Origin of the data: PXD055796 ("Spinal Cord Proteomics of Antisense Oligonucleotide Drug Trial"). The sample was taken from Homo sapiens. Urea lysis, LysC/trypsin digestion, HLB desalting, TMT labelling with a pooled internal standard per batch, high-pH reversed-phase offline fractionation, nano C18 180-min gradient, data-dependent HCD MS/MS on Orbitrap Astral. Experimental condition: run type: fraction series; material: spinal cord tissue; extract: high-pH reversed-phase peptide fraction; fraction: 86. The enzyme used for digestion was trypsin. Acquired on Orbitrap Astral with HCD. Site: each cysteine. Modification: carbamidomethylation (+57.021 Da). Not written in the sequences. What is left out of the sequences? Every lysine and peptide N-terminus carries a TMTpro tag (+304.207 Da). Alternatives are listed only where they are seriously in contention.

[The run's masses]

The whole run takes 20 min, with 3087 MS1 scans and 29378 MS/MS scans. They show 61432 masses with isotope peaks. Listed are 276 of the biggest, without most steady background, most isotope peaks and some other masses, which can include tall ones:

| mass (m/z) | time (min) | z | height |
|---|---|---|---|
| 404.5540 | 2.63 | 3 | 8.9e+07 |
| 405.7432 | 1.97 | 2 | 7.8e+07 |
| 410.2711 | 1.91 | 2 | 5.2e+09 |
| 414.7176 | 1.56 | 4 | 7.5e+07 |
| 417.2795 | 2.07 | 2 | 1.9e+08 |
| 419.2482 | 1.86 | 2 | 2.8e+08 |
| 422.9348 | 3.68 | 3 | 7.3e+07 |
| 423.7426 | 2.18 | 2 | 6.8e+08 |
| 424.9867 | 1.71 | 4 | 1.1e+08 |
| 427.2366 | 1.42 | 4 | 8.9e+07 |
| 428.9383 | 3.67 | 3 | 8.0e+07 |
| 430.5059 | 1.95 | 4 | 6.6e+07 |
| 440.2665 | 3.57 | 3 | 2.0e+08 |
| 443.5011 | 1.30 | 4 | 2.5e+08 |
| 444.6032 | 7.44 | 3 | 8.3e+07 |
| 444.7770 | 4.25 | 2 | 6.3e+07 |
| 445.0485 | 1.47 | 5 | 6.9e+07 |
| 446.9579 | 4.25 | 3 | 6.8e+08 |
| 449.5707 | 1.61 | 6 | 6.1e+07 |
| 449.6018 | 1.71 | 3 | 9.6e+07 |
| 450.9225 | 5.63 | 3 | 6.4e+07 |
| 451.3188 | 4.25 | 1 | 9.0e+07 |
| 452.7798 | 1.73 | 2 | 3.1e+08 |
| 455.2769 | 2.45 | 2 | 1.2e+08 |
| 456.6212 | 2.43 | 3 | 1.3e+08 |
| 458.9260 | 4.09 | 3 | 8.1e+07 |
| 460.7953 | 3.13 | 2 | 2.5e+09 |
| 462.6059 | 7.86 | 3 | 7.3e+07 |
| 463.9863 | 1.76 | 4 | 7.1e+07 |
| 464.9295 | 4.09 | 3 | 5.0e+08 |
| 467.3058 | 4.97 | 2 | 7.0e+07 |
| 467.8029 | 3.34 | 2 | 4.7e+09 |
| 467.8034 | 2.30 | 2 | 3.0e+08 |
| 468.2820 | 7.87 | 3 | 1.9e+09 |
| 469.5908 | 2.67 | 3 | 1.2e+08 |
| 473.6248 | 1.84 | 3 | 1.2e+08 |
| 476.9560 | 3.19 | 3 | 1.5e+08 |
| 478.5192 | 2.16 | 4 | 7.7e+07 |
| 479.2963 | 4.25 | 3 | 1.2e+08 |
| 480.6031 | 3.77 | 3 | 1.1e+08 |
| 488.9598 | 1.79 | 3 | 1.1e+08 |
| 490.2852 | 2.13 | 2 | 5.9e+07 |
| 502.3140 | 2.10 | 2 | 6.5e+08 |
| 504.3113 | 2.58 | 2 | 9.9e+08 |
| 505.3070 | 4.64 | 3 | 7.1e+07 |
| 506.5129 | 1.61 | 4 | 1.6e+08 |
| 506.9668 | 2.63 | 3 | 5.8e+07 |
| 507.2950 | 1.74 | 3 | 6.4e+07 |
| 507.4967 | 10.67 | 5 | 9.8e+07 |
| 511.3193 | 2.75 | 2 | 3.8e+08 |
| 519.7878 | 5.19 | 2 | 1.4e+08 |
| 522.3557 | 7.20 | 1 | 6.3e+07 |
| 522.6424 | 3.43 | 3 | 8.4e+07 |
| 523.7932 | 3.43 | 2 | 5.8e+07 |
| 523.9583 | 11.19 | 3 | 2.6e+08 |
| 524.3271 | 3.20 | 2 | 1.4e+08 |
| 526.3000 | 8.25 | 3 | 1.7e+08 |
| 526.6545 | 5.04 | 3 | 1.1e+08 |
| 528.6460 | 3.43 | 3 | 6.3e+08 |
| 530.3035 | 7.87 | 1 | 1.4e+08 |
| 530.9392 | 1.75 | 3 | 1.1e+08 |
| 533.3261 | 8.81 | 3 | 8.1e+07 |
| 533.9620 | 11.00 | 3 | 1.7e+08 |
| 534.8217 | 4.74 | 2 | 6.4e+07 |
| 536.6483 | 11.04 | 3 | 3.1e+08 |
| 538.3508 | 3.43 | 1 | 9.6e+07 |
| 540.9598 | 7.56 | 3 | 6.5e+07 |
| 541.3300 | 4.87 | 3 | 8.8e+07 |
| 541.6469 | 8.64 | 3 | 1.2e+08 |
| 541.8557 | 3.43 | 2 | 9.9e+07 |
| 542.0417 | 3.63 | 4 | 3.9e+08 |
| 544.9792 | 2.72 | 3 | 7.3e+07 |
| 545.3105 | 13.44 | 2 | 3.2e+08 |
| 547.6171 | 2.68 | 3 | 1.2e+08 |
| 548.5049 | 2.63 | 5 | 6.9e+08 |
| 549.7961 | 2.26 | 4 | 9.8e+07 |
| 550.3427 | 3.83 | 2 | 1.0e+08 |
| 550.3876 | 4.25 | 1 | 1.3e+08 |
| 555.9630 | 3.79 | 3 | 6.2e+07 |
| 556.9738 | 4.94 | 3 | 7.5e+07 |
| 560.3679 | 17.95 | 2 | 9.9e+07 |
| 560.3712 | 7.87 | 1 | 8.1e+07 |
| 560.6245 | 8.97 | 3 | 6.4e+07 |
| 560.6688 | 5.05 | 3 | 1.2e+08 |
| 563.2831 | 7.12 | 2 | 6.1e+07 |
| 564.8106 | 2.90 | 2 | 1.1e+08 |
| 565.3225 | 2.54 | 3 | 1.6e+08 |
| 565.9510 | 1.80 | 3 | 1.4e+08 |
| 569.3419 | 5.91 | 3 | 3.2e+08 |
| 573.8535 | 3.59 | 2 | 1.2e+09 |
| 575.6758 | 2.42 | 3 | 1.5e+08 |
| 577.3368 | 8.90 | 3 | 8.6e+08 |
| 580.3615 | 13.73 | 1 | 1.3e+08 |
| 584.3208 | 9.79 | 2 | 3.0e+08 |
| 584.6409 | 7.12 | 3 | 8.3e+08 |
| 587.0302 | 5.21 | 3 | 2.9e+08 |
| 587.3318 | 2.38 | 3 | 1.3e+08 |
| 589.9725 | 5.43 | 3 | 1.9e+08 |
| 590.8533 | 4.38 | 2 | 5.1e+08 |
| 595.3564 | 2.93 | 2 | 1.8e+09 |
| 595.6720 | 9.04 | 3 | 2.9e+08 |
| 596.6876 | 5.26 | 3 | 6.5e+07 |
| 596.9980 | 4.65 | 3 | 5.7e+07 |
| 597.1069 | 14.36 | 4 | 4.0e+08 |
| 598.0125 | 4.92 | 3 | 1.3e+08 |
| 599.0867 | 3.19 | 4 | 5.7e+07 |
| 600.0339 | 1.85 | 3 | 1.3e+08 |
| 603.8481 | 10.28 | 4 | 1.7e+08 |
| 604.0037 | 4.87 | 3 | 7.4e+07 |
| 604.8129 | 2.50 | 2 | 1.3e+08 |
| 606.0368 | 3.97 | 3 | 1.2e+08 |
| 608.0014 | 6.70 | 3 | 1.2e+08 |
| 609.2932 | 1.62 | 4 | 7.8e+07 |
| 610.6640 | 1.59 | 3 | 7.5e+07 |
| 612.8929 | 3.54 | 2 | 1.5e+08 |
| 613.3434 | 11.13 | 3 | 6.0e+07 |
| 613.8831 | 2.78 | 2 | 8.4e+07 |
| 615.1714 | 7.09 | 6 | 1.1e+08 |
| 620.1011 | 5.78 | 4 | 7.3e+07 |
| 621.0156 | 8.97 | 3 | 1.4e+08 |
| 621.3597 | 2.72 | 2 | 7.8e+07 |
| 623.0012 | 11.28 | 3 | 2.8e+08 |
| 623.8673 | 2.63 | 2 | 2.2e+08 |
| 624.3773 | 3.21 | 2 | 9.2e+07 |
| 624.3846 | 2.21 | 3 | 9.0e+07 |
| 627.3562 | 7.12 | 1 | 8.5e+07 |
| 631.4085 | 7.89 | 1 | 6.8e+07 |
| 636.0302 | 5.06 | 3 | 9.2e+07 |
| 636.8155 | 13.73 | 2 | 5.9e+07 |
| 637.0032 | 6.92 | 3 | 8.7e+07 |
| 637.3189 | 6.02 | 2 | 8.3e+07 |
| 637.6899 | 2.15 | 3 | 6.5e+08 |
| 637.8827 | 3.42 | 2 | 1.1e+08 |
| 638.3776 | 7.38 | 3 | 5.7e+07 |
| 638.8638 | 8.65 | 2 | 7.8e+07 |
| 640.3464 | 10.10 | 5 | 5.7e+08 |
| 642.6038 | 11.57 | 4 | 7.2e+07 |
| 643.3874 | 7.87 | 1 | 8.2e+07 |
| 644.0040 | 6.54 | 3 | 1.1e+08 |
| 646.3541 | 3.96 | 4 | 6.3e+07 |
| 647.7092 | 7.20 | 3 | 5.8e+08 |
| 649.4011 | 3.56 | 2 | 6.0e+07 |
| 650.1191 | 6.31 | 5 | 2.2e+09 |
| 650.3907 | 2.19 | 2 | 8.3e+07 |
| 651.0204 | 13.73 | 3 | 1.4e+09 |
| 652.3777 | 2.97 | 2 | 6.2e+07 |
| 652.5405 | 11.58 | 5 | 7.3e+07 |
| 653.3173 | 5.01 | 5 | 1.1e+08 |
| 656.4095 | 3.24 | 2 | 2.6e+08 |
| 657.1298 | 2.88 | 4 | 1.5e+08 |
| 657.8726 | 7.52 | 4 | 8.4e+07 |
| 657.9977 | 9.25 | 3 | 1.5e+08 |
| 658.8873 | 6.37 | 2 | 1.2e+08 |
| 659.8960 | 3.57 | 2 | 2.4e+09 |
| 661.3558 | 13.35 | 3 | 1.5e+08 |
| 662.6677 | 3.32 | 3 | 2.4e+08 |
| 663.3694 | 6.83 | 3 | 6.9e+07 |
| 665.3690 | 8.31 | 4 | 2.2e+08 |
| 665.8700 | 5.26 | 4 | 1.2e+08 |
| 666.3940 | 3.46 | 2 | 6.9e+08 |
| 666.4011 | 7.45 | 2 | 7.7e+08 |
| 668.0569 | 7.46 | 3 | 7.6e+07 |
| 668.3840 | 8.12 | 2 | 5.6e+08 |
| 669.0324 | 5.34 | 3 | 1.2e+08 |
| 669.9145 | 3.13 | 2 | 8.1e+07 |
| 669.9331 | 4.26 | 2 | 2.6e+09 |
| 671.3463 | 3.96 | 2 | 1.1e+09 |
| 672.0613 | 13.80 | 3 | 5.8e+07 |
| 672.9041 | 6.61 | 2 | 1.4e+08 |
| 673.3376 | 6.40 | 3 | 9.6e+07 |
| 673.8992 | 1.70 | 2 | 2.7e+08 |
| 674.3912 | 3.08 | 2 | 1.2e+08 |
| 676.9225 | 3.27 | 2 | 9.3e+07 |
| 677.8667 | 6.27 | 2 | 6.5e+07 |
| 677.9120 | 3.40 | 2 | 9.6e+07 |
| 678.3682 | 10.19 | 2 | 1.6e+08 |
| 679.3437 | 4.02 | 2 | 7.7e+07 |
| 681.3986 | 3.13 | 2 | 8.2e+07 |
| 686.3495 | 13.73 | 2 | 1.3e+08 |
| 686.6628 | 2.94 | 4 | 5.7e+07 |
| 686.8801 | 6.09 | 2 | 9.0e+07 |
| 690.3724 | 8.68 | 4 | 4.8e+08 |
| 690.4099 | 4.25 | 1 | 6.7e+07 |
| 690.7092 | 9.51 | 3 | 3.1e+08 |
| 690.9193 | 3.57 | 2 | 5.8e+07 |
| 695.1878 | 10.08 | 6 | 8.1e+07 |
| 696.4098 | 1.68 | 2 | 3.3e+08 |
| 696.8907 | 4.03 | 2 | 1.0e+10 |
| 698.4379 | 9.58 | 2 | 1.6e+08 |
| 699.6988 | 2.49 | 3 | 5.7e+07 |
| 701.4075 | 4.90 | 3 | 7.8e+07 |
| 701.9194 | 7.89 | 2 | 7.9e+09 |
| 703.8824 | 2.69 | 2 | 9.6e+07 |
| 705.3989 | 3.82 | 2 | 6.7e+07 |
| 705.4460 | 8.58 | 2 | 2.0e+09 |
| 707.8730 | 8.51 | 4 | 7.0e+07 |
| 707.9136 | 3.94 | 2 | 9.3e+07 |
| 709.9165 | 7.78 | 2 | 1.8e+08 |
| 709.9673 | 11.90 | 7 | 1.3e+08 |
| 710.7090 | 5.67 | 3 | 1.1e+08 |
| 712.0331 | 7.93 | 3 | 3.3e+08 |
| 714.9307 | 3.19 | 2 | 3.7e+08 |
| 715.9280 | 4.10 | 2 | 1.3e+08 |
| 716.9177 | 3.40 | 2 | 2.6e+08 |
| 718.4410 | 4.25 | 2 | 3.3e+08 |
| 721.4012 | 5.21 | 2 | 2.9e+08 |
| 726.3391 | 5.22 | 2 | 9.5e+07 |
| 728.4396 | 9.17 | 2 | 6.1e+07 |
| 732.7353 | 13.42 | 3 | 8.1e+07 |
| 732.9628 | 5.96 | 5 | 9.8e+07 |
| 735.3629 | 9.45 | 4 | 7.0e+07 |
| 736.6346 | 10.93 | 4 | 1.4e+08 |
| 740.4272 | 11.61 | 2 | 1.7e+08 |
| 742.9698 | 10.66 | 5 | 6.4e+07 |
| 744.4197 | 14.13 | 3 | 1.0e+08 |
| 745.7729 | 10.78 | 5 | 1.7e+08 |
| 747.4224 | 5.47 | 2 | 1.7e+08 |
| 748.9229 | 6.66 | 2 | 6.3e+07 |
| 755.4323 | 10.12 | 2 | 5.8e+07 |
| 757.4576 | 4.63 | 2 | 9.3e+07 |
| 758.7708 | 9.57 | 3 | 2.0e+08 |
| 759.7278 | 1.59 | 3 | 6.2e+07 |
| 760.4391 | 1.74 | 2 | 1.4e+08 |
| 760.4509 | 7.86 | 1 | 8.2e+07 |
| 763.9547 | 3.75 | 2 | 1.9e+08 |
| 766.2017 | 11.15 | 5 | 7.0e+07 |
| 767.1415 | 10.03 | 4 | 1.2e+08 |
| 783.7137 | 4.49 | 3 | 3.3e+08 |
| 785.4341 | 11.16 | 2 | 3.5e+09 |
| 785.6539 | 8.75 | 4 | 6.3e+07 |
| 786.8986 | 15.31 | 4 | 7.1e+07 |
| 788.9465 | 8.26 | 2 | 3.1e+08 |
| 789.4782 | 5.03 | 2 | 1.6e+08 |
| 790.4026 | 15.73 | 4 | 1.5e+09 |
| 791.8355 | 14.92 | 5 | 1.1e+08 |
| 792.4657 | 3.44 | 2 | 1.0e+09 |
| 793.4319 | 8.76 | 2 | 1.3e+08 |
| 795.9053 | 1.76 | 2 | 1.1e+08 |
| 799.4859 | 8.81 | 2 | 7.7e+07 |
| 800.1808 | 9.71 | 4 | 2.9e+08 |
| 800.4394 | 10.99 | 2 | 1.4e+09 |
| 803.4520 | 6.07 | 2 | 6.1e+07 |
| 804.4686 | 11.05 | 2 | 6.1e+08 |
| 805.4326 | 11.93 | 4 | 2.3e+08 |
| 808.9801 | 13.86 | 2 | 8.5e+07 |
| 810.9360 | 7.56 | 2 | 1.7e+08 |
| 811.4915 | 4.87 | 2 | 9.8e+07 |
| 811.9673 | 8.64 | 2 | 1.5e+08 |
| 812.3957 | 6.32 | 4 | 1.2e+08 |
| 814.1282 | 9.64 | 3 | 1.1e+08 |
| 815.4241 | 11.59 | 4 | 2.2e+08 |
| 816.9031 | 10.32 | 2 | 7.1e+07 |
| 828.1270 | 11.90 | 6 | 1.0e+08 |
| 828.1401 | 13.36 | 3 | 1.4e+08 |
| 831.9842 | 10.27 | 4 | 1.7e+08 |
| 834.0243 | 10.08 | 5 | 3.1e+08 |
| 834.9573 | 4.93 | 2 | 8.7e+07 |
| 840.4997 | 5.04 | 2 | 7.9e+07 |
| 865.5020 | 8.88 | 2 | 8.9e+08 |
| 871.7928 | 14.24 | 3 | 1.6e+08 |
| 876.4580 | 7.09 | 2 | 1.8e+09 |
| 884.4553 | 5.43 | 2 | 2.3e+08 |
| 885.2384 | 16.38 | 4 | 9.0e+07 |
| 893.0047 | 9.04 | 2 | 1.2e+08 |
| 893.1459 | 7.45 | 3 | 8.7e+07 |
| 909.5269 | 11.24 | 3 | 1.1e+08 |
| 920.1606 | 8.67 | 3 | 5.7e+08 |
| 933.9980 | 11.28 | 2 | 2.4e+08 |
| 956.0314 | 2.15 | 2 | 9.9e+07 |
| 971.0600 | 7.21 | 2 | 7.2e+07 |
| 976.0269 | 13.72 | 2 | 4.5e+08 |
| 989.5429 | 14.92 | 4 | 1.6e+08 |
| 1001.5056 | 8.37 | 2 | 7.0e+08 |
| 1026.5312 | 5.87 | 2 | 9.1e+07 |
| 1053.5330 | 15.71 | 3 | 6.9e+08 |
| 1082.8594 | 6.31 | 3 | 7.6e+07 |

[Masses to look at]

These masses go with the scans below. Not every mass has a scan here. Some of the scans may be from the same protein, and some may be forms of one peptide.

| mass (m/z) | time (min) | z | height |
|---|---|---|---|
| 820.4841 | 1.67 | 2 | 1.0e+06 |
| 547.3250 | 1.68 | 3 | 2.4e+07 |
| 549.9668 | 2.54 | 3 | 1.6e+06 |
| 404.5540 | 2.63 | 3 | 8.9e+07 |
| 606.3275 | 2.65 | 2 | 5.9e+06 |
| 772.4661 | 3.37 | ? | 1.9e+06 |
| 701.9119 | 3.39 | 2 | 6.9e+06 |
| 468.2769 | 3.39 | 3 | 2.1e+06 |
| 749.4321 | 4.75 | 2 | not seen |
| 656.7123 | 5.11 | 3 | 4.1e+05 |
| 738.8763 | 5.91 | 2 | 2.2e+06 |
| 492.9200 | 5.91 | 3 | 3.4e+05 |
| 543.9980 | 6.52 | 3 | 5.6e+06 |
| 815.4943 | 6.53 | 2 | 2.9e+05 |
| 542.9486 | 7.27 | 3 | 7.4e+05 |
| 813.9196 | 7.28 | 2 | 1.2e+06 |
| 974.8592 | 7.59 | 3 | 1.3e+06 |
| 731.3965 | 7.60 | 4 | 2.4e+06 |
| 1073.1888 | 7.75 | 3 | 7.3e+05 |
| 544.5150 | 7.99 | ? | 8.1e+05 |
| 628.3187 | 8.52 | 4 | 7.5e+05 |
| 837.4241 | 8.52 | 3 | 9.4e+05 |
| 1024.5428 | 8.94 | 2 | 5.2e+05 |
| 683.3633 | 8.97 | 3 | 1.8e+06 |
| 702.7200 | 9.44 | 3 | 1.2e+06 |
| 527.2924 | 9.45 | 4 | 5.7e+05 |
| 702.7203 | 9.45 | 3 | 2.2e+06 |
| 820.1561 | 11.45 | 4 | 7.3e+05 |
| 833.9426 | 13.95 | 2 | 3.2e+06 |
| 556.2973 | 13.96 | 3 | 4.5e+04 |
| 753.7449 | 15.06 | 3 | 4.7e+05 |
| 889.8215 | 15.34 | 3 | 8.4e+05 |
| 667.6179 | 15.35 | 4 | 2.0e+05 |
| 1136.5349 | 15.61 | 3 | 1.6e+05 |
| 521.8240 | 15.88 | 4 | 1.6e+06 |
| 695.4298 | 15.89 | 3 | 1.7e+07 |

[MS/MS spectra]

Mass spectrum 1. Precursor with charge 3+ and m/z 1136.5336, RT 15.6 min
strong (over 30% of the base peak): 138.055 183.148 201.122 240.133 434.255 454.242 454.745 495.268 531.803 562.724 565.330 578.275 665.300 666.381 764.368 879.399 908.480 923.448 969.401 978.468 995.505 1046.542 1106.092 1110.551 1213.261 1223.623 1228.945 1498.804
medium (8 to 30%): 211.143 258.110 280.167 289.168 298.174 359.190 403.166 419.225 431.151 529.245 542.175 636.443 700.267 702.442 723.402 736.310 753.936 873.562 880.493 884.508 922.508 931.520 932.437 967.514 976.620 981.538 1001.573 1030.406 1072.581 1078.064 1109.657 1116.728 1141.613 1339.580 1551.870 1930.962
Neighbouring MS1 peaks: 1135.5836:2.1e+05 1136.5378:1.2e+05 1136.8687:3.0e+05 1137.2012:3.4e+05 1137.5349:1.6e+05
Assignment: LM[Oxidation]SANASDLPLSIECFMNDVDVSGTMNR [90%]
Source protein: Heat shock 70 kDa protein 4 (HSPA4, P34932)
Labelled peaks: 665.30 (y6), 1223.62 (b9), 764.37 (y7), 995.51 (b7), 879.40 (y8), 908.48 (b6), 1110.55 (b8), 978.47 (y9), 578.28 (y5), 1046.54 (b8-CH4SO), 565.33 (b2), 280.17 (int. PLS-H2O), 723.40 (b4), 298.17 (int. PLS), 403.17 (int. IEC), 931.52 (b7-CH4SO), 967.51 (a7)

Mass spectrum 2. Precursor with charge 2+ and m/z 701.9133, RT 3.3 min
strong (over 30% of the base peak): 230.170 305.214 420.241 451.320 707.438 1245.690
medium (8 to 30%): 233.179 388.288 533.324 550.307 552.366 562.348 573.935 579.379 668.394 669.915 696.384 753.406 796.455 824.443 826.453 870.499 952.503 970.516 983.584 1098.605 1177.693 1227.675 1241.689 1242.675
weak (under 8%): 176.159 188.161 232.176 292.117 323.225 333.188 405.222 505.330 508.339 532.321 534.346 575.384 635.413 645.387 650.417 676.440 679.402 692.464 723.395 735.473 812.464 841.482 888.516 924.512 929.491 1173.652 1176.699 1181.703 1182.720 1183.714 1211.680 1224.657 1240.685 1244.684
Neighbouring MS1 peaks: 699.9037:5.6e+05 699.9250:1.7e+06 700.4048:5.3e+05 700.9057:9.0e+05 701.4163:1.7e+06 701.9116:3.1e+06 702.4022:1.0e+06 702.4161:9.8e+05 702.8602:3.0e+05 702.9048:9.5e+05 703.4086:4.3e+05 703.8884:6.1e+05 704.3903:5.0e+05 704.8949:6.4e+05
Assignment: DLYGAQK [99%]
Source protein: Trifunctional enzyme subunit alpha, mitochondrial (HADHA, P40939)
Labelled peaks: 420.24 (b1), 451.32 (y1), 707.44 (y4), 305.21 (cleaved tag), 533.32 (b2), 753.41 (b4), 696.38 (b3), 983.58 (y6), 579.38 (y2), 952.50 (b6), 870.50 (y5), 824.44 (b5), 668.39 (a3), 796.46 (a5), 562.35 (y2-NH3), 505.33 (a2), 924.51 (a6), 650.42 (y3)

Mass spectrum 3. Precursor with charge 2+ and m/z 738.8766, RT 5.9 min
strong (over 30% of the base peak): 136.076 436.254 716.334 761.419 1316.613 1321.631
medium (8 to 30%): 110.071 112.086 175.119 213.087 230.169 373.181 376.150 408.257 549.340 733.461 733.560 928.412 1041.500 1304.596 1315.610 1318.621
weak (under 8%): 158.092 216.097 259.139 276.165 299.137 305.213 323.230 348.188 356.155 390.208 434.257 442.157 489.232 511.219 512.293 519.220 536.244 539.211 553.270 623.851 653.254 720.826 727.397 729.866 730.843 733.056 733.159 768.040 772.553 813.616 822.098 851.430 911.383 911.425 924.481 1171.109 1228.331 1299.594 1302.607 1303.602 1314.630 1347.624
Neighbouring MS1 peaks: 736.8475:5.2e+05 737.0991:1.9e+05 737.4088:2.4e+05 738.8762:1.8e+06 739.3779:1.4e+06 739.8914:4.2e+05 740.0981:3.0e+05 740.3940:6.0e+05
Assignment: MLPDYYNTR [99%]
Source protein: TBC1 domain family member 9B (TBC1D9B, Q66K14) (or a close relative)
Labelled peaks: 716.33 (y5), 761.42 (b4), 136.08 (immonium Y), 436.25 (b1), 928.41 (y7), 549.34 (b2), 175.12 (y1), 408.26 (a1), 373.18 (y3-NH3), 376.15 (int. PDY), 1041.50 (y8), 112.09 (immonium R-NH3), 213.09 (int. PD), 553.27 (y4), 911.38 (y7-NH3), 924.48 (b5), 653.25 (int. PDYYN), 259.14 (y2-NH3), 539.21 (int. PDYY), 536.24 (y4-NH3), 305.21 (cleaved tag), 390.21 (y3), 489.23 (int. LPDY), 729.87 (precursor-H2O++), 276.17 (y2), 216.10 (int. NT), 158.09 (y1-NH3), 442.16 (int. DYY)

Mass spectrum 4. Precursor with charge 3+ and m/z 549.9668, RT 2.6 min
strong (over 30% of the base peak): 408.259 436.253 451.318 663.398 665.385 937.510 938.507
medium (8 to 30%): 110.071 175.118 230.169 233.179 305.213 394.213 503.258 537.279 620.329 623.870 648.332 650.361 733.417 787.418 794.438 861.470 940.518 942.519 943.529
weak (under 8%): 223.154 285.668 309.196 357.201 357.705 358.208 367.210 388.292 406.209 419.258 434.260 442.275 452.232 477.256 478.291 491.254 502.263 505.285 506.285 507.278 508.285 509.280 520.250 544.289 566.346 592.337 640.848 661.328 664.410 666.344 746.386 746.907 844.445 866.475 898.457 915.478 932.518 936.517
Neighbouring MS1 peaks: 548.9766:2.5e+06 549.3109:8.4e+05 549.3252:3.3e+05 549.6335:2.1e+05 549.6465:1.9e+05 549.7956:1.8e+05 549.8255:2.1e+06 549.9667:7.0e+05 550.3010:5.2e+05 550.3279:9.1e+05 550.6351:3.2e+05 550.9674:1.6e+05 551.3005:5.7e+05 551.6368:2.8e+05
Assignment: NSNLQHINFTR [99%]
Source protein: BDNF/NT-3 growth factors receptor (NTRK2, Q16620)
Labelled peaks: 110.07 (immonium H), 620.33 (b3), 787.42 (y6), 537.28 (y4), 650.36 (y5), 305.21 (cleaved tag), 175.12 (y1), 861.47 (b5), 394.21 (y6++), 733.42 (b4), 506.29 (b2), 419.26 (b1), 898.46 (y7-NH3), 915.48 (y7), 520.25 (y4-NH3), 592.34 (a3), 406.21 (y3-NH3), 491.25 (b6-NH3++), 478.29 (a2), 544.29 (precursor-NH3+++), 844.45 (b5-NH3)

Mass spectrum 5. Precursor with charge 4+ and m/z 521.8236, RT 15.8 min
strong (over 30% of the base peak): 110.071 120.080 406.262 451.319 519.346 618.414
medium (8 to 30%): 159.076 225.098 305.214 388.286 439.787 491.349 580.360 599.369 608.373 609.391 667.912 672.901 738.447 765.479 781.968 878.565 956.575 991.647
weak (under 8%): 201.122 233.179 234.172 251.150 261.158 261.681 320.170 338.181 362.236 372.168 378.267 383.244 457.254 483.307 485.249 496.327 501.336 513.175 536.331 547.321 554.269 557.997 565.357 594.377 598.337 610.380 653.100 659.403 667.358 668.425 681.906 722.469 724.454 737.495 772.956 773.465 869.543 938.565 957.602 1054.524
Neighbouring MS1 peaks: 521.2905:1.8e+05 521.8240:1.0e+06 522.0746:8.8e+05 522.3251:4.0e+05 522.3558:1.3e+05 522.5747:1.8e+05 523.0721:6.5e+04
Assignment: TIVFIIHSFLSAK [99%]
Source protein: Alpha-1-syntrophin (SNTA1, Q13424)
Labelled peaks: 451.32 (y1), 519.35 (b2), 120.08 (immonium F), 618.41 (b3), 110.07 (immonium H), 406.26 (b1), 599.37 (b8-H2O++), 765.48 (b4), 609.39 (y3), 672.90 (b9-H2O++), 991.65 (b6), 608.37 (b8++), 878.57 (b5), 738.45 (b10++), 781.97 (b11++), 305.21 (cleaved tag), 225.10 (int. HS), 159.08 (int. SA), 956.58 (y6), 491.35 (a2), 261.68 (y2++), 261.16 (int. FI), 869.54 (y5), 501.34 (b2-H2O), 372.17 (int. HSF), 722.47 (y4), 251.15 (int. IH), 681.91 (b9++), 773.47 (b11-H2O++ iso1), 320.17 (int. IHS-H2O), 338.18 (int. IHS), 547.32 (y7++), 772.96 (b11-H2O++), 938.57 (y6-H2O), 201.12 (int. LS), 485.25 (int. IHSF), 378.27 (a1)

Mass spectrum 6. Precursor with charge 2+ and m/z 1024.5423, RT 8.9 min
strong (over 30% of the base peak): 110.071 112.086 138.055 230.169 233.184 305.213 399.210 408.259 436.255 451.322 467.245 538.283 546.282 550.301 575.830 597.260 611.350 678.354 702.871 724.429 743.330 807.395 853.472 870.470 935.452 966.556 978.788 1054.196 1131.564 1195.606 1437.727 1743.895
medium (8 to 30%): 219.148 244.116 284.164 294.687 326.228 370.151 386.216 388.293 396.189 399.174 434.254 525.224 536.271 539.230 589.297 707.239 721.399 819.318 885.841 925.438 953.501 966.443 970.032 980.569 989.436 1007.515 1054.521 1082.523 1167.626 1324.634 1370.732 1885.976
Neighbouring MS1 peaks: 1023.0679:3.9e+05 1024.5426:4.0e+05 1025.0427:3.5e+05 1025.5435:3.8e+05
Assignment: MNQEQFIELCK [99%]
Source protein: TBC1 domain family member 9B (TBC1D9B, Q66K14)
Labelled peaks: 935.45 (b5), 611.35 (y2), 853.47 (y4), 1195.61 (b7), 807.40 (b4), 436.26 (b1), 408.26 (a1), 305.21 (cleaved tag), 1437.73 (b9), 724.43 (y3), 451.32 (y1), 966.56 (y5), 550.30 (b2), 678.35 (b3), 1370.73 (y8), 1324.63 (b8), 1054.52 (a6), 1082.52 (b6)

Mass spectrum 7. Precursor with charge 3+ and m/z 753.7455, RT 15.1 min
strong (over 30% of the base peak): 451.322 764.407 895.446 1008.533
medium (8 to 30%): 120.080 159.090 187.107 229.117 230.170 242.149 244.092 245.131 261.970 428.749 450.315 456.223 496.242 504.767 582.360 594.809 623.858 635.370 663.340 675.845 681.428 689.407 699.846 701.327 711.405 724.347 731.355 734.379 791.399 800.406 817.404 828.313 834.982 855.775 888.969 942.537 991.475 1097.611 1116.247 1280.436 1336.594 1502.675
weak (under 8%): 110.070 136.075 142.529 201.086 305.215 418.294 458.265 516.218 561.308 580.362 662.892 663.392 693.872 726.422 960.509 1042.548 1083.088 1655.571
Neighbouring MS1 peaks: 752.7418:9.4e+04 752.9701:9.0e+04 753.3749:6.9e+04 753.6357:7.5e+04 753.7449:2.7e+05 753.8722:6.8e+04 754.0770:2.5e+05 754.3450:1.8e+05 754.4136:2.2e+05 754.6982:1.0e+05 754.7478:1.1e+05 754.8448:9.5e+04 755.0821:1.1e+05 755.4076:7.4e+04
Assignment: GSSVEMLQDVIDVMK [99%]
Source protein: E3 ubiquitin-protein ligase TRIM22 (TRIM22, Q8IYM9)
Labelled peaks: 764.41 (b5), 895.45 (b6), 451.32 (y1), 1008.53 (b7), 582.36 (y2), 681.43 (y3), 635.37 (b4), 305.22 (cleaved tag)

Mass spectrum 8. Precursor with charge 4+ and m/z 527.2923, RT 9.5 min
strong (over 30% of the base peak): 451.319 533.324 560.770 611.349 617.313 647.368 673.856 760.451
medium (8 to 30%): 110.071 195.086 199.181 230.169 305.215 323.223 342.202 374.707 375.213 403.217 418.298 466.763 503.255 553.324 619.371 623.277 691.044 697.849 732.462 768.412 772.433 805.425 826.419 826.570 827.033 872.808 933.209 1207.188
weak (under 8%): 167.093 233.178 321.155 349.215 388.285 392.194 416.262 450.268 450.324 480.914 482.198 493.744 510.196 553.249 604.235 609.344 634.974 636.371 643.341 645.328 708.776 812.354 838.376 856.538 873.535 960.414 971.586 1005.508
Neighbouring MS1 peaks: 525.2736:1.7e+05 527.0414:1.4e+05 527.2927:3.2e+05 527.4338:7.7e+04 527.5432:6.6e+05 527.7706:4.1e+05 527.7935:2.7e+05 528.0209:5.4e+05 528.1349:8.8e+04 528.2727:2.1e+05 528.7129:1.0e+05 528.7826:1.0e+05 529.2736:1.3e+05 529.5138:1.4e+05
Assignment: LDNILLDAEGHCK [99%]
Source protein: Protein kinase C epsilon type (PRKCE, Q02156)
Labelled peaks: 647.37 (b3), 611.35 (y2), 617.31 (y8++), 760.45 (b4), 560.77 (y7++), 533.32 (b2), 673.86 (y9++), 451.32 (y1), 403.22 (y4++), 110.07 (immonium H), 374.71 (y3++), 195.09 (int. GH), 305.22 (cleaved tag), 619.37 (a3), 418.30 (b1), 805.43 (y4), 503.26 (y6++), 342.20 (int. LLD), 873.54 (b5), 167.09 (int. GH-CO), 1005.51 (y6)

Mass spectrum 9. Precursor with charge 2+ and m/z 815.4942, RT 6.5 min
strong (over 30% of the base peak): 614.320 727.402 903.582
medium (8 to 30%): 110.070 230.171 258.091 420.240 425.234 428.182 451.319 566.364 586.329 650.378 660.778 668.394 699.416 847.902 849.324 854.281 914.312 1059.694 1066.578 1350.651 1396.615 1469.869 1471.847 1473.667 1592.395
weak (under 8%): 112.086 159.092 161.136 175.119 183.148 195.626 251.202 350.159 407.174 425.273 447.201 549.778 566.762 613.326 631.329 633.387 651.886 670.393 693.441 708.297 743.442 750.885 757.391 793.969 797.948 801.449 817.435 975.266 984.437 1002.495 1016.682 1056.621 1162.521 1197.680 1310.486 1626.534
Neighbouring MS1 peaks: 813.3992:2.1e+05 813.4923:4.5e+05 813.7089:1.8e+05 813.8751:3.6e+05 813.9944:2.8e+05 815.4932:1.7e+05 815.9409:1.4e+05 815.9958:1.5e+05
Assignment: DGHLPIEIK [98%]
Source protein: Nicotinamide phosphoribosyltransferase (NAMPT, P43490)
Labelled peaks: 614.32 (b3), 727.40 (b4), 903.58 (y5), 451.32 (y1), 420.24 (b1), 1066.58 (b7), 110.07 (immonium H), 586.33 (a3), 693.44 (y3)

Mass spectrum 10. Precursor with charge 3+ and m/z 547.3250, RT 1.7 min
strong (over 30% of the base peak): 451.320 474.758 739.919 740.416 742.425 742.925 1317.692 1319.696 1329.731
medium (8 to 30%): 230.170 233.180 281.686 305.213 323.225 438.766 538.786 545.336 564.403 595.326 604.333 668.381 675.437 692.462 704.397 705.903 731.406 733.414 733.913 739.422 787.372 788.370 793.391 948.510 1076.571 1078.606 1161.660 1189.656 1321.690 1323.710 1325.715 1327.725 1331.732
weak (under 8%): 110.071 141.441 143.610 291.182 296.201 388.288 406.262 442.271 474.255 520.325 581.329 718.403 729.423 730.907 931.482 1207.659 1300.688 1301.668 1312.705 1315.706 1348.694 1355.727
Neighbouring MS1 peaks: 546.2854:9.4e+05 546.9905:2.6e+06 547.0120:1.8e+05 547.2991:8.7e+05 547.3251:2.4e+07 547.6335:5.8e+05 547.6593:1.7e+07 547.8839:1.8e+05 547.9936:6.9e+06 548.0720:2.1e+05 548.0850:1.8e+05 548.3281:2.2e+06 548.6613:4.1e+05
Assignment: TRPSSDQLK [99%]
Source protein: Spartin (SPART, Q8N0X7)
Labelled peaks: 474.76 (b6++), 451.32 (y1), 538.79 (b7++), 692.46 (y3), 564.40 (y2), 545.34 (b2-NH3), 948.51 (b6), 1161.66 (a8), 305.21 (cleaved tag), 675.44 (y3-NH3), 595.33 (b8++), 1078.61 (y7), 1076.57 (b7), 1189.66 (b8), 281.69 (b2++), 931.48 (b6-NH3), 406.26 (b1), 729.42 (b4-NH3)

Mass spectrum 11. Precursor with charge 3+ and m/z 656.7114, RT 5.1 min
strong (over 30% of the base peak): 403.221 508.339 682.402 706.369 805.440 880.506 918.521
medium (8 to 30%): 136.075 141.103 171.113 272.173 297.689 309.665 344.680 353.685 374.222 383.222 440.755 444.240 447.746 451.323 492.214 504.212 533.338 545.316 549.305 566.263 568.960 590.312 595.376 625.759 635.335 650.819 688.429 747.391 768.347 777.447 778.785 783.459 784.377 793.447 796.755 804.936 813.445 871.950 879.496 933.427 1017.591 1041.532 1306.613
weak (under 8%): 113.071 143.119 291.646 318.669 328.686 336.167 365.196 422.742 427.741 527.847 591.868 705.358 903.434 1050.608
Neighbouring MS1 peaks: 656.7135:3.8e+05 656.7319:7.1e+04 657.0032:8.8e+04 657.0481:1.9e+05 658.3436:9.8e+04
Assignment: NESAVIVAPTSSGK [99%]
Source protein: Probable ATP-dependent RNA helicase DDX60 (DDX60, Q8IY21) (or a close relative)
Labelled peaks: 706.37 (b4), 805.44 (b5), 880.51 (y6), 682.40 (y4), 918.52 (b6), 508.34 (y2), 171.11 (int. AV), 440.76 (y6++), 451.32 (y1), 777.45 (a5), 783.46 (y5), 635.34 (b3), 595.38 (y3), 1017.59 (b7), 383.22 (y5-H2O++), 1050.61 (y8), 143.12 (int. AV-CO)

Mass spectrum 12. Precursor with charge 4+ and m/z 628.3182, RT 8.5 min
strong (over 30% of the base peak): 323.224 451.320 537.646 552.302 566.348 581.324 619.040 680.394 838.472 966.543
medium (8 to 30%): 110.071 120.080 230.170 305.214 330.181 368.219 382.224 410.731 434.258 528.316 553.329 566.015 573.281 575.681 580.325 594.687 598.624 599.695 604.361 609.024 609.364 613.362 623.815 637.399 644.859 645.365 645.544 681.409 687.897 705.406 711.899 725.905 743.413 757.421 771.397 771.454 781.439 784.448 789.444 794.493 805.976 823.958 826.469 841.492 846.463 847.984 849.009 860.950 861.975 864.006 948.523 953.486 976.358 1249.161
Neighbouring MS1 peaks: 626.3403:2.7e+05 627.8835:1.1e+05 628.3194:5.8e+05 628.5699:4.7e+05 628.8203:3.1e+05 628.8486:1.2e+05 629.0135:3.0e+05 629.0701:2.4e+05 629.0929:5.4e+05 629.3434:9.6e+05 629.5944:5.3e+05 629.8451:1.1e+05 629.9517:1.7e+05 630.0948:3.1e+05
Assignment: EFVTGMSGMYHGDLTEK [99%]
Source protein: TBC1 domain family member 9B (TBC1D9B, Q66K14)
Labelled peaks: 581.32 (b2), 680.39 (b3), 838.47 (b5), 966.54 (y6), 552.30 (y7++), 451.32 (y1), 110.07 (immonium H), 681.41 (y3), 948.52 (y6-H2O), 434.26 (b1), 305.21 (cleaved tag), 120.08 (immonium F), 794.49 (y4), 553.33 (a2), 623.82 (precursor-H2O++++), 781.44 (b4)

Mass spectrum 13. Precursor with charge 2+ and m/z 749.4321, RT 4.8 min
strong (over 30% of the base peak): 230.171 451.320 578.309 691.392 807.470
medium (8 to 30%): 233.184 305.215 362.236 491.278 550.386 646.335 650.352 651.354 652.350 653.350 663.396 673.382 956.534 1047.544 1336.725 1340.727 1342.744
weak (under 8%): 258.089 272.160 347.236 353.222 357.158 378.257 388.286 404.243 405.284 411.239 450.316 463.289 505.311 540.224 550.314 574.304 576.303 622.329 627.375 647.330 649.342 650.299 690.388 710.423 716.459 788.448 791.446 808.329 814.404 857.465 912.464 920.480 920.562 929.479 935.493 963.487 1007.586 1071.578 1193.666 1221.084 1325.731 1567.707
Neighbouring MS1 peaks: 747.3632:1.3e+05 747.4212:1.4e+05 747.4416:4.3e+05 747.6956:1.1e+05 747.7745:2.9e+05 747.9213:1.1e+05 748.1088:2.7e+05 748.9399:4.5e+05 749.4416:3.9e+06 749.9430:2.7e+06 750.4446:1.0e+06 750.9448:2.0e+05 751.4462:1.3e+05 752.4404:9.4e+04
Assignment: GESLPCVK [99%]
Source protein: Integrin alpha-1 (ITGA1, P56199)
Labelled peaks: 807.47 (y4), 691.39 (b4), 578.31 (b3), 451.32 (y1), 663.40 (a4), 491.28 (b2), 550.39 (y2), 305.22 (cleaved tag), 673.38 (b4-H2O), 1047.54 (b7), 362.24 (b1), 550.31 (a3), 463.29 (a2), 710.42 (y3), 357.16 (int. PCV), 1007.59 (y6), 258.09 (int. PC), 920.56 (y5), 788.45 (b5), 404.24 (y4++)

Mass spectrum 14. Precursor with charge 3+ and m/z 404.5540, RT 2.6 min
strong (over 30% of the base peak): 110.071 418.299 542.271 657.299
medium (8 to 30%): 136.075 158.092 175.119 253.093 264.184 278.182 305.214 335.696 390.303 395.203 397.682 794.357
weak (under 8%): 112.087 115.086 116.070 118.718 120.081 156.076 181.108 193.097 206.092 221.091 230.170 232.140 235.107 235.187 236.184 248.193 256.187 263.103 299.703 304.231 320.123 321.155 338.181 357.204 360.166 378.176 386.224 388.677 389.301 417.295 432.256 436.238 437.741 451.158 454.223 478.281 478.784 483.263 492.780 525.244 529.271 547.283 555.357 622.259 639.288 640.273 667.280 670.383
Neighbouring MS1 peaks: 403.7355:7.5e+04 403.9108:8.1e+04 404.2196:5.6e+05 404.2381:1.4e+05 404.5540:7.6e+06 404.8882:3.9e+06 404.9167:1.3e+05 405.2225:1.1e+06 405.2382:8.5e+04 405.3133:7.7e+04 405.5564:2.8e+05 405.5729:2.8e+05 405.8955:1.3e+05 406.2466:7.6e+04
Assignment: LHDFGYR [99%]
Source protein: Nicotinamide phosphoribosyltransferase (NAMPT, P43490)
Labelled peaks: 110.07 (immonium H), 418.30 (b1), 542.27 (y4), 657.30 (y5), 390.30 (a1), 395.20 (y3), 335.70 (b3++), 175.12 (y1), 305.21 (cleaved tag), 278.18 (b2++), 397.68 (y6++), 136.08 (immonium Y), 794.36 (y6), 253.09 (int. HD), 158.09 (y1-NH3), 120.08 (immonium F), 321.16 (y2-NH3), 525.24 (y4-NH3), 378.18 (y3-NH3), 320.12 (int. DFG), 235.11 (int. DF-CO), 193.10 (int. GY-CO), 221.09 (int. GY), 639.29 (y5-H2O), 437.74 (b5++), 338.18 (y2), 112.09 (immonium R-NH3), 640.27 (y5-NH3), 388.68 (y6-H2O++), 263.10 (int. DF), 670.38 (b3), 555.36 (b2)

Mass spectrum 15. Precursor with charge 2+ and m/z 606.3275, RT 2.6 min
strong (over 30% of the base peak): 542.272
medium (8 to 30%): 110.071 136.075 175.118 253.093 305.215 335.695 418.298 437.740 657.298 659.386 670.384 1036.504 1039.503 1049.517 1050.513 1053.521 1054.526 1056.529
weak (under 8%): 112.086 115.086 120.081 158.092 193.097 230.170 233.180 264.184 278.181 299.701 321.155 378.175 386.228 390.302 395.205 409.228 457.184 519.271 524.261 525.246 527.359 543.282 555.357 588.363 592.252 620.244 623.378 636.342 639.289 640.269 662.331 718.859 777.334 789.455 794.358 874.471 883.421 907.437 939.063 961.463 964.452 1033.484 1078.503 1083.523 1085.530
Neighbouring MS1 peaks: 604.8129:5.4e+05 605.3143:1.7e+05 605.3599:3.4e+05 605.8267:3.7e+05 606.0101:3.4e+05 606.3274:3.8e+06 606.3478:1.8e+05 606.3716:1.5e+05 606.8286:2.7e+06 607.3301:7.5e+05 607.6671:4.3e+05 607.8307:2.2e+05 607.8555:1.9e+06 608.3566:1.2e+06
The same neutral mass as scan 14, at another charge and at about the same time. The peaks in common include that scan's b2, b3, b5++, y1, y3, y4, y5 and y6.
Assignment: LHDFGYR [99%]
Source protein: Nicotinamide phosphoribosyltransferase (NAMPT, P43490)
Labelled peaks: 542.27 (y4), 175.12 (y1), 670.38 (b3), 418.30 (b1), 110.07 (immonium H), 437.74 (b5++), 657.30 (y5), 253.09 (int. HD), 305.22 (cleaved tag), 136.08 (immonium Y), 395.21 (y3), 525.25 (y4-NH3), 390.30 (a1), 794.36 (y6), 158.09 (y1-NH3), 555.36 (b2), 112.09 (immonium R-NH3), 321.16 (y2-NH3), 378.18 (y3-NH3), 527.36 (a2), 409.23 (b4++), 874.47 (b5), 777.33 (y6-NH3), 457.18 (int. HDFG), 524.26 (y4-H2O), 640.27 (y5-NH3), 120.08 (immonium F), 519.27 (b6++), 639.29 (y5-H2O)

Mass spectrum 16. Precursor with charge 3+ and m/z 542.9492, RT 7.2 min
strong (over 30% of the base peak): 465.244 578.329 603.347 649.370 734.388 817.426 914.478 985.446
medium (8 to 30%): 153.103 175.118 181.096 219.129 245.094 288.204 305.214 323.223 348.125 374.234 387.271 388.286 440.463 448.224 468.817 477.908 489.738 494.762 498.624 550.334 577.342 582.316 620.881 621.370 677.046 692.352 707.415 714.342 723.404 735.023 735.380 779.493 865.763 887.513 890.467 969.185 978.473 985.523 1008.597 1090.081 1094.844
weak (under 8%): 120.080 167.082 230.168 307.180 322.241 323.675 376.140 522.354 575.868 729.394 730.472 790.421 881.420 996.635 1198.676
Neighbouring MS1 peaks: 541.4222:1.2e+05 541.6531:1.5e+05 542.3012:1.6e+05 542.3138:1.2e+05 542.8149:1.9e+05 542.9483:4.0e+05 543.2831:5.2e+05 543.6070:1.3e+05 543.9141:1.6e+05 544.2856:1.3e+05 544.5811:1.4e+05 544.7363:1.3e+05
Assignment: CLAPM[Oxidation]MSEVIR [95%]; else CLAPMM[Oxidation]SEVIR [5%]
Positional isomers that this scan does not fully resolve.
Source protein: Trifunctional enzyme subunit alpha, mitochondrial (HADHA, P40939)
Labelled peaks, assuming the first: 465.24 (b1), 578.33 (b2), 914.48 (y8-CH4SO), 649.37 (b3), 734.39 (y6), 603.35 (y5), 817.43 (y7-CH4SO), 175.12 (y1), 550.33 (a2), 978.47 (y8), 489.74 (y8++), 305.21 (cleaved tag), 288.20 (y2), 621.37 (a3), 245.09 (int. PM[Oxidation]), 387.27 (y3), 881.42 (y7)

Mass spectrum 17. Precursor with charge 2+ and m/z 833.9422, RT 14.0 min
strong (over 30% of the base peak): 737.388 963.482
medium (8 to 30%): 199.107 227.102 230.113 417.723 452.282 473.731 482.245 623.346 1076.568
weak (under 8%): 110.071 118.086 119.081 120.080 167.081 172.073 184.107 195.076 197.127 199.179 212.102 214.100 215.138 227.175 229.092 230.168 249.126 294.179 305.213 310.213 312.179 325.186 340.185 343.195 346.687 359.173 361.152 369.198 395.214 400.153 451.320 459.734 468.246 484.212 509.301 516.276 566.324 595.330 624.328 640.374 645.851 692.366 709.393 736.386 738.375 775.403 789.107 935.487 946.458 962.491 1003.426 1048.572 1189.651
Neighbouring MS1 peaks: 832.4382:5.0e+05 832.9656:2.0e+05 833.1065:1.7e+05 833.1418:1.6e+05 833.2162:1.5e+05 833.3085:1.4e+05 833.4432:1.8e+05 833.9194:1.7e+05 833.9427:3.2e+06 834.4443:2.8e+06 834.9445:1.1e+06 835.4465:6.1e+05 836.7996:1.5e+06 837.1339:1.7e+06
Assignment: FGGGNPELLTQMV [99%]
Source protein: Trifunctional enzyme subunit alpha, mitochondrial (HADHA, P40939)
Labelled peaks: 737.39 (b5), 963.48 (b7), 227.10 (int. PE), 230.11 (int. TQ), 623.35 (b4), 1076.57 (b8), 452.28 (b1), 199.11 (int. PE-CO), 935.49 (a7), 359.17 (y3-H2O), 566.32 (b3), 709.39 (a5), 340.19 (int. PEL), 118.09 (y1), 249.13 (y2), 1048.57 (a8), 325.19 (int. LTQ-H2O), 199.18 (int. LL-CO), 305.21 (cleaved tag), 946.46 (b7-NH3), 215.14 (int. LT), 509.30 (b2), 1189.65 (b9), 361.15 (int. TQM), 184.11 (int. NP-CO), 197.13 (int. LT-H2O), 172.07 (int. GN), 212.10 (int. NP), 343.20 (int. LTQ), 120.08 (immonium F), 227.18 (int. LL), 229.09 (int. GGN)

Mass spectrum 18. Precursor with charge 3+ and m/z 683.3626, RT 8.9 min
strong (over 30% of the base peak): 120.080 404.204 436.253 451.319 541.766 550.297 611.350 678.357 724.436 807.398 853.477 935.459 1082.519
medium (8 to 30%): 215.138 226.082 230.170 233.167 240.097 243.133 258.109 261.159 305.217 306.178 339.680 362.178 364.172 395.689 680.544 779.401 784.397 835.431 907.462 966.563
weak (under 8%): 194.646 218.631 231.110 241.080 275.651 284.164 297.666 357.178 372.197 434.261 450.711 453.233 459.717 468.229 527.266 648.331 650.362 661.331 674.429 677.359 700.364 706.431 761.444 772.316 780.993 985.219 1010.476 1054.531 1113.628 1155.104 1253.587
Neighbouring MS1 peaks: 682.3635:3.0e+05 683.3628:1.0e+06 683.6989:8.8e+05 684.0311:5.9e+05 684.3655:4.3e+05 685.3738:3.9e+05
The same neutral mass as scan 6, in a different charge state and at about the same time. The peaks in common include that scan's b4, b5, b6, y1, y2, y3, y4 and y5.
Assignment: MNQEQFIELCK [99%]
Source protein: TBC1 domain family member 9B (TBC1D9B, Q66K14)
Labelled peaks: 611.35 (y2), 120.08 (immonium F), 451.32 (y1), 807.40 (b4), 678.36 (b3), 935.46 (b5), 436.25 (b1), 1082.52 (b6), 724.44 (y3), 853.48 (y4), 550.30 (b2), 966.56 (y5), 243.13 (int. IE), 258.11 (int. QE), 306.18 (y2++), 779.40 (a4), 215.14 (int. IE-CO), 240.10 (int. QE-H2O), 261.16 (int. FI), 907.46 (a5), 650.36 (a3), 677.36 (precursor-H2O+++), 297.67 (y2-NH3++), 1054.53 (a6), 1113.63 (y6), 661.33 (b3-NH3)

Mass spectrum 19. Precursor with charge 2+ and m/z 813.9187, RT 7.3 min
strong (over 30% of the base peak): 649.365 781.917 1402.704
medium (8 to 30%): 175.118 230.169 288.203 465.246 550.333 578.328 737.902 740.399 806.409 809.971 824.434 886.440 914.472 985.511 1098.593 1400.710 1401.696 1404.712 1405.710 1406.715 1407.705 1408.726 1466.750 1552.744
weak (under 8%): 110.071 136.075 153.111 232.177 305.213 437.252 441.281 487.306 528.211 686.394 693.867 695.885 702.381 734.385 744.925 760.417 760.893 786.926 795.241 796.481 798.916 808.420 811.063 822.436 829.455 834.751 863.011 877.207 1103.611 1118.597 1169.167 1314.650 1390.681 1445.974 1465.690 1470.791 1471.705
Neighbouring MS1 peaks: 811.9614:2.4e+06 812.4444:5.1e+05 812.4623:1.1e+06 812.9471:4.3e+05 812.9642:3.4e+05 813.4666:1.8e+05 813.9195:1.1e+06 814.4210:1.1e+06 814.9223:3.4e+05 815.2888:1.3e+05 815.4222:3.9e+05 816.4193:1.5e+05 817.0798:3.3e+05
Same neutral mass as scan 16, in a different charge state and at about the same time. Recurring here: that scan's b1, b2, b3, y1, y2 and y6.
Assignment: CLAPM[Oxidation]MSEVIR [95%]
Source protein: Trifunctional enzyme subunit alpha, mitochondrial (HADHA, P40939)
Labelled peaks: 781.92 (precursor-CH4SO++), 649.37 (b3), 175.12 (y1), 578.33 (b2), 914.47 (y8-CH4SO), 1098.59 (y10-CH4SO), 985.51 (y9-CH4SO), 465.25 (b1), 288.20 (y2), 550.33 (a2), 734.39 (y6), 437.25 (a1), 305.21 (cleaved tag), 829.46 (b5-CH4SO)

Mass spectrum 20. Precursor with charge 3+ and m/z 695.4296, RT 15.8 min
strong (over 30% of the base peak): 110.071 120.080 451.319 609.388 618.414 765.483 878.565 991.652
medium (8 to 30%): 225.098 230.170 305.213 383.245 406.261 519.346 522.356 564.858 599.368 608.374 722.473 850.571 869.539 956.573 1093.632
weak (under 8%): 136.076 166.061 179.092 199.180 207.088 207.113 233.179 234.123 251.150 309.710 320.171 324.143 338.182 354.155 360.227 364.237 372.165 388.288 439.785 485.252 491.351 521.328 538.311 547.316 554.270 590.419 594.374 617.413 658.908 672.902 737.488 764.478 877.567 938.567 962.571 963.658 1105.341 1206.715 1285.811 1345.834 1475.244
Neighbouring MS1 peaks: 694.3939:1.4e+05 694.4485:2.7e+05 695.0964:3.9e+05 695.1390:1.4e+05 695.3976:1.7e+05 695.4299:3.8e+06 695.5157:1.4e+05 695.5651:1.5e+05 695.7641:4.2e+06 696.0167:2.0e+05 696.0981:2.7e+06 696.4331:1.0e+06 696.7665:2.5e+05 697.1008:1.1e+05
Same neutral mass as scan 5, in a different charge state and at about the same time. The peaks in common include scan 5's b6, b8++, y1, y3, y4, y5, y6 and y7++.
Assignment: TIVFIIHSFLSAK [99%]
Source protein: Alpha-1-syntrophin (SNTA1, Q13424)
Labelled peaks: 110.07 (immonium H), 765.48 (b4), 878.57 (b5), 618.41 (b3), 609.39 (y3), 991.65 (b6), 451.32 (y1), 120.08 (immonium F), 519.35 (b2), 522.36 (y2), 722.47 (y4), 599.37 (b8-H2O++), 956.57 (y6), 564.86 (b7++), 608.37 (b8++), 869.54 (y5), 225.10 (int. HS), 406.26 (b1), 1093.63 (y7), 850.57 (a5), 305.21 (cleaved tag), 737.49 (a4), 547.32 (y7++), 251.15 (int. IH), 338.18 (int. IHS), 207.09 (int. HS-H2O), 538.31 (y7-H2O++), 938.57 (y6-H2O), 372.17 (int. HSF), 320.17 (int. IHS-H2O), 672.90 (b9-H2O++), 1206.72 (y8), 360.23 (int. IVF), 354.16 (int. HSF-H2O), 485.25 (int. IHSF), 963.66 (a6), 590.42 (a3), 491.35 (a2), 364.24 (int. IIH)

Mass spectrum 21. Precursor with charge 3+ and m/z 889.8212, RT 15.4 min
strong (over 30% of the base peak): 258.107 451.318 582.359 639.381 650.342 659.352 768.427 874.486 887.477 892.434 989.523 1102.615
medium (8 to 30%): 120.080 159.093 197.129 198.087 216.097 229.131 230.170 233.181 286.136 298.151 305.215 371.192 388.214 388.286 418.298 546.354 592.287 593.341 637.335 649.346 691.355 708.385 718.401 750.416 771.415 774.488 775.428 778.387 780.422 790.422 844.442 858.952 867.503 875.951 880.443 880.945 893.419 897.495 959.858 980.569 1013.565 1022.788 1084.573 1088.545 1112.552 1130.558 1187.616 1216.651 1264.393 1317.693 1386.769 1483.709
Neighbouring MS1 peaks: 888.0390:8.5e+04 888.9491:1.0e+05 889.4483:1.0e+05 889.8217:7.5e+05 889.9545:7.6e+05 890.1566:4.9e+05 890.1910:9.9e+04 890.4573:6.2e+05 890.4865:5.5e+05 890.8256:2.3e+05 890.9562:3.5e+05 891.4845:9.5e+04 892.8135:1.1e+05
Assignment: IQGDGVDINTLQEIVEGMK [99%]
Source protein: Nicotinamide phosphoribosyltransferase (NAMPT, P43490)
Labelled peaks: 989.52 (b7), 451.32 (y1), 639.38 (y3), 1102.62 (b8), 874.49 (b6), 768.43 (y4), 582.36 (y2), 305.22 (cleaved tag), 546.35 (b2), 750.42 (y4-H2O), 867.50 (y5), 897.50 (y13++), 718.40 (b4), 980.57 (y6), 775.43 (b5), 371.19 (int. LQE), 1317.69 (b10), 418.30 (b1), 1216.65 (b9)

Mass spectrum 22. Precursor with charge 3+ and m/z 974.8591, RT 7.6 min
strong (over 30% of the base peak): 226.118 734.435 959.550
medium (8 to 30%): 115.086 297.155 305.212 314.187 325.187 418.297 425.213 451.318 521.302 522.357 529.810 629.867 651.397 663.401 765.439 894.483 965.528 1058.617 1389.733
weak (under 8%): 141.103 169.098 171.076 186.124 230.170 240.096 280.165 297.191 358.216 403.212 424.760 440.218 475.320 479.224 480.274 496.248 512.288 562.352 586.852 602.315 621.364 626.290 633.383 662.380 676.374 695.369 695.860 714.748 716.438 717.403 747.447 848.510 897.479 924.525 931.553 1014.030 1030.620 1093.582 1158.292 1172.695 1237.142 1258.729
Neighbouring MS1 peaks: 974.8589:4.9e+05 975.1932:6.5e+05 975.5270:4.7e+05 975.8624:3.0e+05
Assignment: LGSTAPQVLSTSSPAQQAENEAK [99%]
Source protein: NSFL1 cofactor p47 (NSFL1C, Q9UNZ2)
Labelled peaks: 734.44 (b5), 226.12 (int. PQ), 959.55 (b7), 663.40 (b4), 451.32 (y1), 325.19 (int. PQV), 1058.62 (b8), 522.36 (y2), 765.44 (y4), 965.53 (y6), 894.48 (y5), 1389.73 (y10), 297.16 (int. APQ), 651.40 (y3), 418.30 (b1), 305.21 (cleaved tag), 425.21 (int. PAQQ), 633.38 (y3-H2O), 169.10 (int. AP), 1093.58 (y7), 562.35 (b3), 602.32 (y8-H2O++), 716.44 (b5-H2O), 931.55 (a7), 1030.62 (a8), 496.25 (int. PAQQA), 475.32 (b2), 695.37 (y10++), 1258.73 (b10), 141.10 (int. AP-CO)

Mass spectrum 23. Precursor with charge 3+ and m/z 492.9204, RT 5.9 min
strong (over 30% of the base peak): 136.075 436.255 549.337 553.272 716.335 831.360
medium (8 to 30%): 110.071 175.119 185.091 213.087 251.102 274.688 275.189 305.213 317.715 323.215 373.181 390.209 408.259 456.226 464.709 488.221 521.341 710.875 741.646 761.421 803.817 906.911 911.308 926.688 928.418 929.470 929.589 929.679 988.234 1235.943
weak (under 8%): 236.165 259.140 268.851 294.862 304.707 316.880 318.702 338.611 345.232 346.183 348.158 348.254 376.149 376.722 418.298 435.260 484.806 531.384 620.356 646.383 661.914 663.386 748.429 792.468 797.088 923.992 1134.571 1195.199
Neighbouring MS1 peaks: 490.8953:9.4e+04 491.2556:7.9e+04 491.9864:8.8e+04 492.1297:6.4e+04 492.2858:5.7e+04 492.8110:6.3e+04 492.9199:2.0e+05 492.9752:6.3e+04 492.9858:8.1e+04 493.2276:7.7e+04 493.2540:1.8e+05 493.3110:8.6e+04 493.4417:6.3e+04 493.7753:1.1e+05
Same neutral mass as scan 3, in a different charge state and at about the same time. The peaks in common include scan 3's b1, b2, b4, y1, y3, y4, y5 and y7.
Assignment: MLPDYYNTR [99%]
Source protein: TBC1 domain family member 9B (TBC1D9B, Q66K14) (or a close relative)
Labelled peaks: 436.26 (b1), 136.08 (immonium Y), 716.34 (y5), 549.34 (b2), 831.36 (y6), 553.27 (y4), 761.42 (b4), 213.09 (int. PD), 390.21 (y3), 175.12 (y1), 408.26 (a1), 928.42 (y7), 305.21 (cleaved tag), 521.34 (a2), 373.18 (y3-NH3), 185.09 (int. PD-CO), 464.71 (y7++), 259.14 (y2-NH3), 376.15 (int. PDY)

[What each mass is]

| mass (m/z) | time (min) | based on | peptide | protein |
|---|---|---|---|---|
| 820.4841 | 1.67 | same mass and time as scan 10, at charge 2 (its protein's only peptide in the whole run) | TRPSSDQLK | SPART (rests on one peptide) |
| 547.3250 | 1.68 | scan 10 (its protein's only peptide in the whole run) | TRPSSDQLK | SPART (rests on one peptide) |
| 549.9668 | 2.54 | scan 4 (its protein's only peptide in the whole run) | NSNLQHINFTR | NTRK2 (rests on one peptide) |
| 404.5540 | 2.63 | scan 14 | LHDFGYR | NAMPT |
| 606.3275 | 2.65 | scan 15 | LHDFGYR | NAMPT |
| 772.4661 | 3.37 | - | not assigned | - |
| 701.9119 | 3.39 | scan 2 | DLYGAQK | HADHA |
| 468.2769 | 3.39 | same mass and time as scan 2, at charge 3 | DLYGAQK | HADHA |
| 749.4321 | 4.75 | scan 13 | GESLPCVK | ITGA1 |
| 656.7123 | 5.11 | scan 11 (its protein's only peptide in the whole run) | NESAVIVAPTSSGK | DDX60 (or a close relative) (rests on one peptide) |
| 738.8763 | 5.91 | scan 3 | MLPDYYNTR | TBC1D9B (or a close relative) |
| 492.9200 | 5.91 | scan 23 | MLPDYYNTR | TBC1D9B (or a close relative) |
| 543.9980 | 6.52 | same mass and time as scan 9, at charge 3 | DGHLPIEIK | NAMPT |
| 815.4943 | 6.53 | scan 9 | DGHLPIEIK | NAMPT |
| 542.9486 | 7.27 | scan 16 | CLAPM[Oxidation]MSEVIR (site uncertain) | HADHA |
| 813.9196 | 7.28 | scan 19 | CLAPM[Oxidation]MSEVIR | HADHA |
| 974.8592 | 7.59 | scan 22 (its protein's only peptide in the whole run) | LGSTAPQVLSTSSPAQQAENEAK | NSFL1C (rests on one peptide) |
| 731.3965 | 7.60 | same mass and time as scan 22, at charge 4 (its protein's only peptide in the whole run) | LGSTAPQVLSTSSPAQQAENEAK | NSFL1C (rests on one peptide) |
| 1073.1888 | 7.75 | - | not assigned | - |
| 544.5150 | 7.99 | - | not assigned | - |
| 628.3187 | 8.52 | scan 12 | EFVTGMSGMYHGDLTEK | TBC1D9B |
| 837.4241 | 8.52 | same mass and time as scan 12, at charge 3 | EFVTGMSGMYHGDLTEK | TBC1D9B |
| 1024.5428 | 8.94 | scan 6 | MNQEQFIELCK | TBC1D9B |
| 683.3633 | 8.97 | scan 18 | MNQEQFIELCK | TBC1D9B |
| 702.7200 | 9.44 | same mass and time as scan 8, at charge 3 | LDNILLDAEGHCK | PRKCE |
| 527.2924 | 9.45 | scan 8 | LDNILLDAEGHCK | PRKCE |
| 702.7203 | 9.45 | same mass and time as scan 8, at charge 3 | LDNILLDAEGHCK | PRKCE |
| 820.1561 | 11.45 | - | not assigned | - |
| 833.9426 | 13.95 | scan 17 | FGGGNPELLTQMV | HADHA |
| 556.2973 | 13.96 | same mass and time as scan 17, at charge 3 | FGGGNPELLTQMV | HADHA |
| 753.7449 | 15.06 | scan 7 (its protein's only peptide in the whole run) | GSSVEMLQDVIDVMK | TRIM22 (rests on one peptide) |
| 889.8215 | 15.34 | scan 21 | IQGDGVDINTLQEIVEGMK | NAMPT |
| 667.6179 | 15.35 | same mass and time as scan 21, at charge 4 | IQGDGVDINTLQEIVEGMK | NAMPT |
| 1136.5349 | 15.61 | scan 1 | LM[Oxidation]SANASDLPLSIECFMNDVDVSGTMNR | HSPA4 |
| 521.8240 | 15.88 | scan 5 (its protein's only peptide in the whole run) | TIVFIIHSFLSAK | SNTA1 (rests on one peptide) |
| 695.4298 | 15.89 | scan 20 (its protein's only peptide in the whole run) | TIVFIIHSFLSAK | SNTA1 (rests on one peptide) |

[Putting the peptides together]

- Scans 2, 16, 17 and 19: 3 peptides of Trifunctional enzyme subunit alpha, mitochondrial (HADHA, P40939). These scans cover residues 550-560, 611-623 and 722-728 of its 763 residues.
- Scans 3, 6, 12, 18 and 23: 3 peptides of TBC1 domain family member 9B (TBC1D9B, Q66K14). These scans cover residues 623-631, 903-919 and 1022-1032 of its 1250 residues. 1 of the peptides could also come from a close relative.
- Scans 9, 14, 15 and 21: 3 peptides of Nicotinamide phosphoribosyltransferase (NAMPT, P43490). These scans cover residues 109-117, 190-196 and 351-369 of its 491 residues.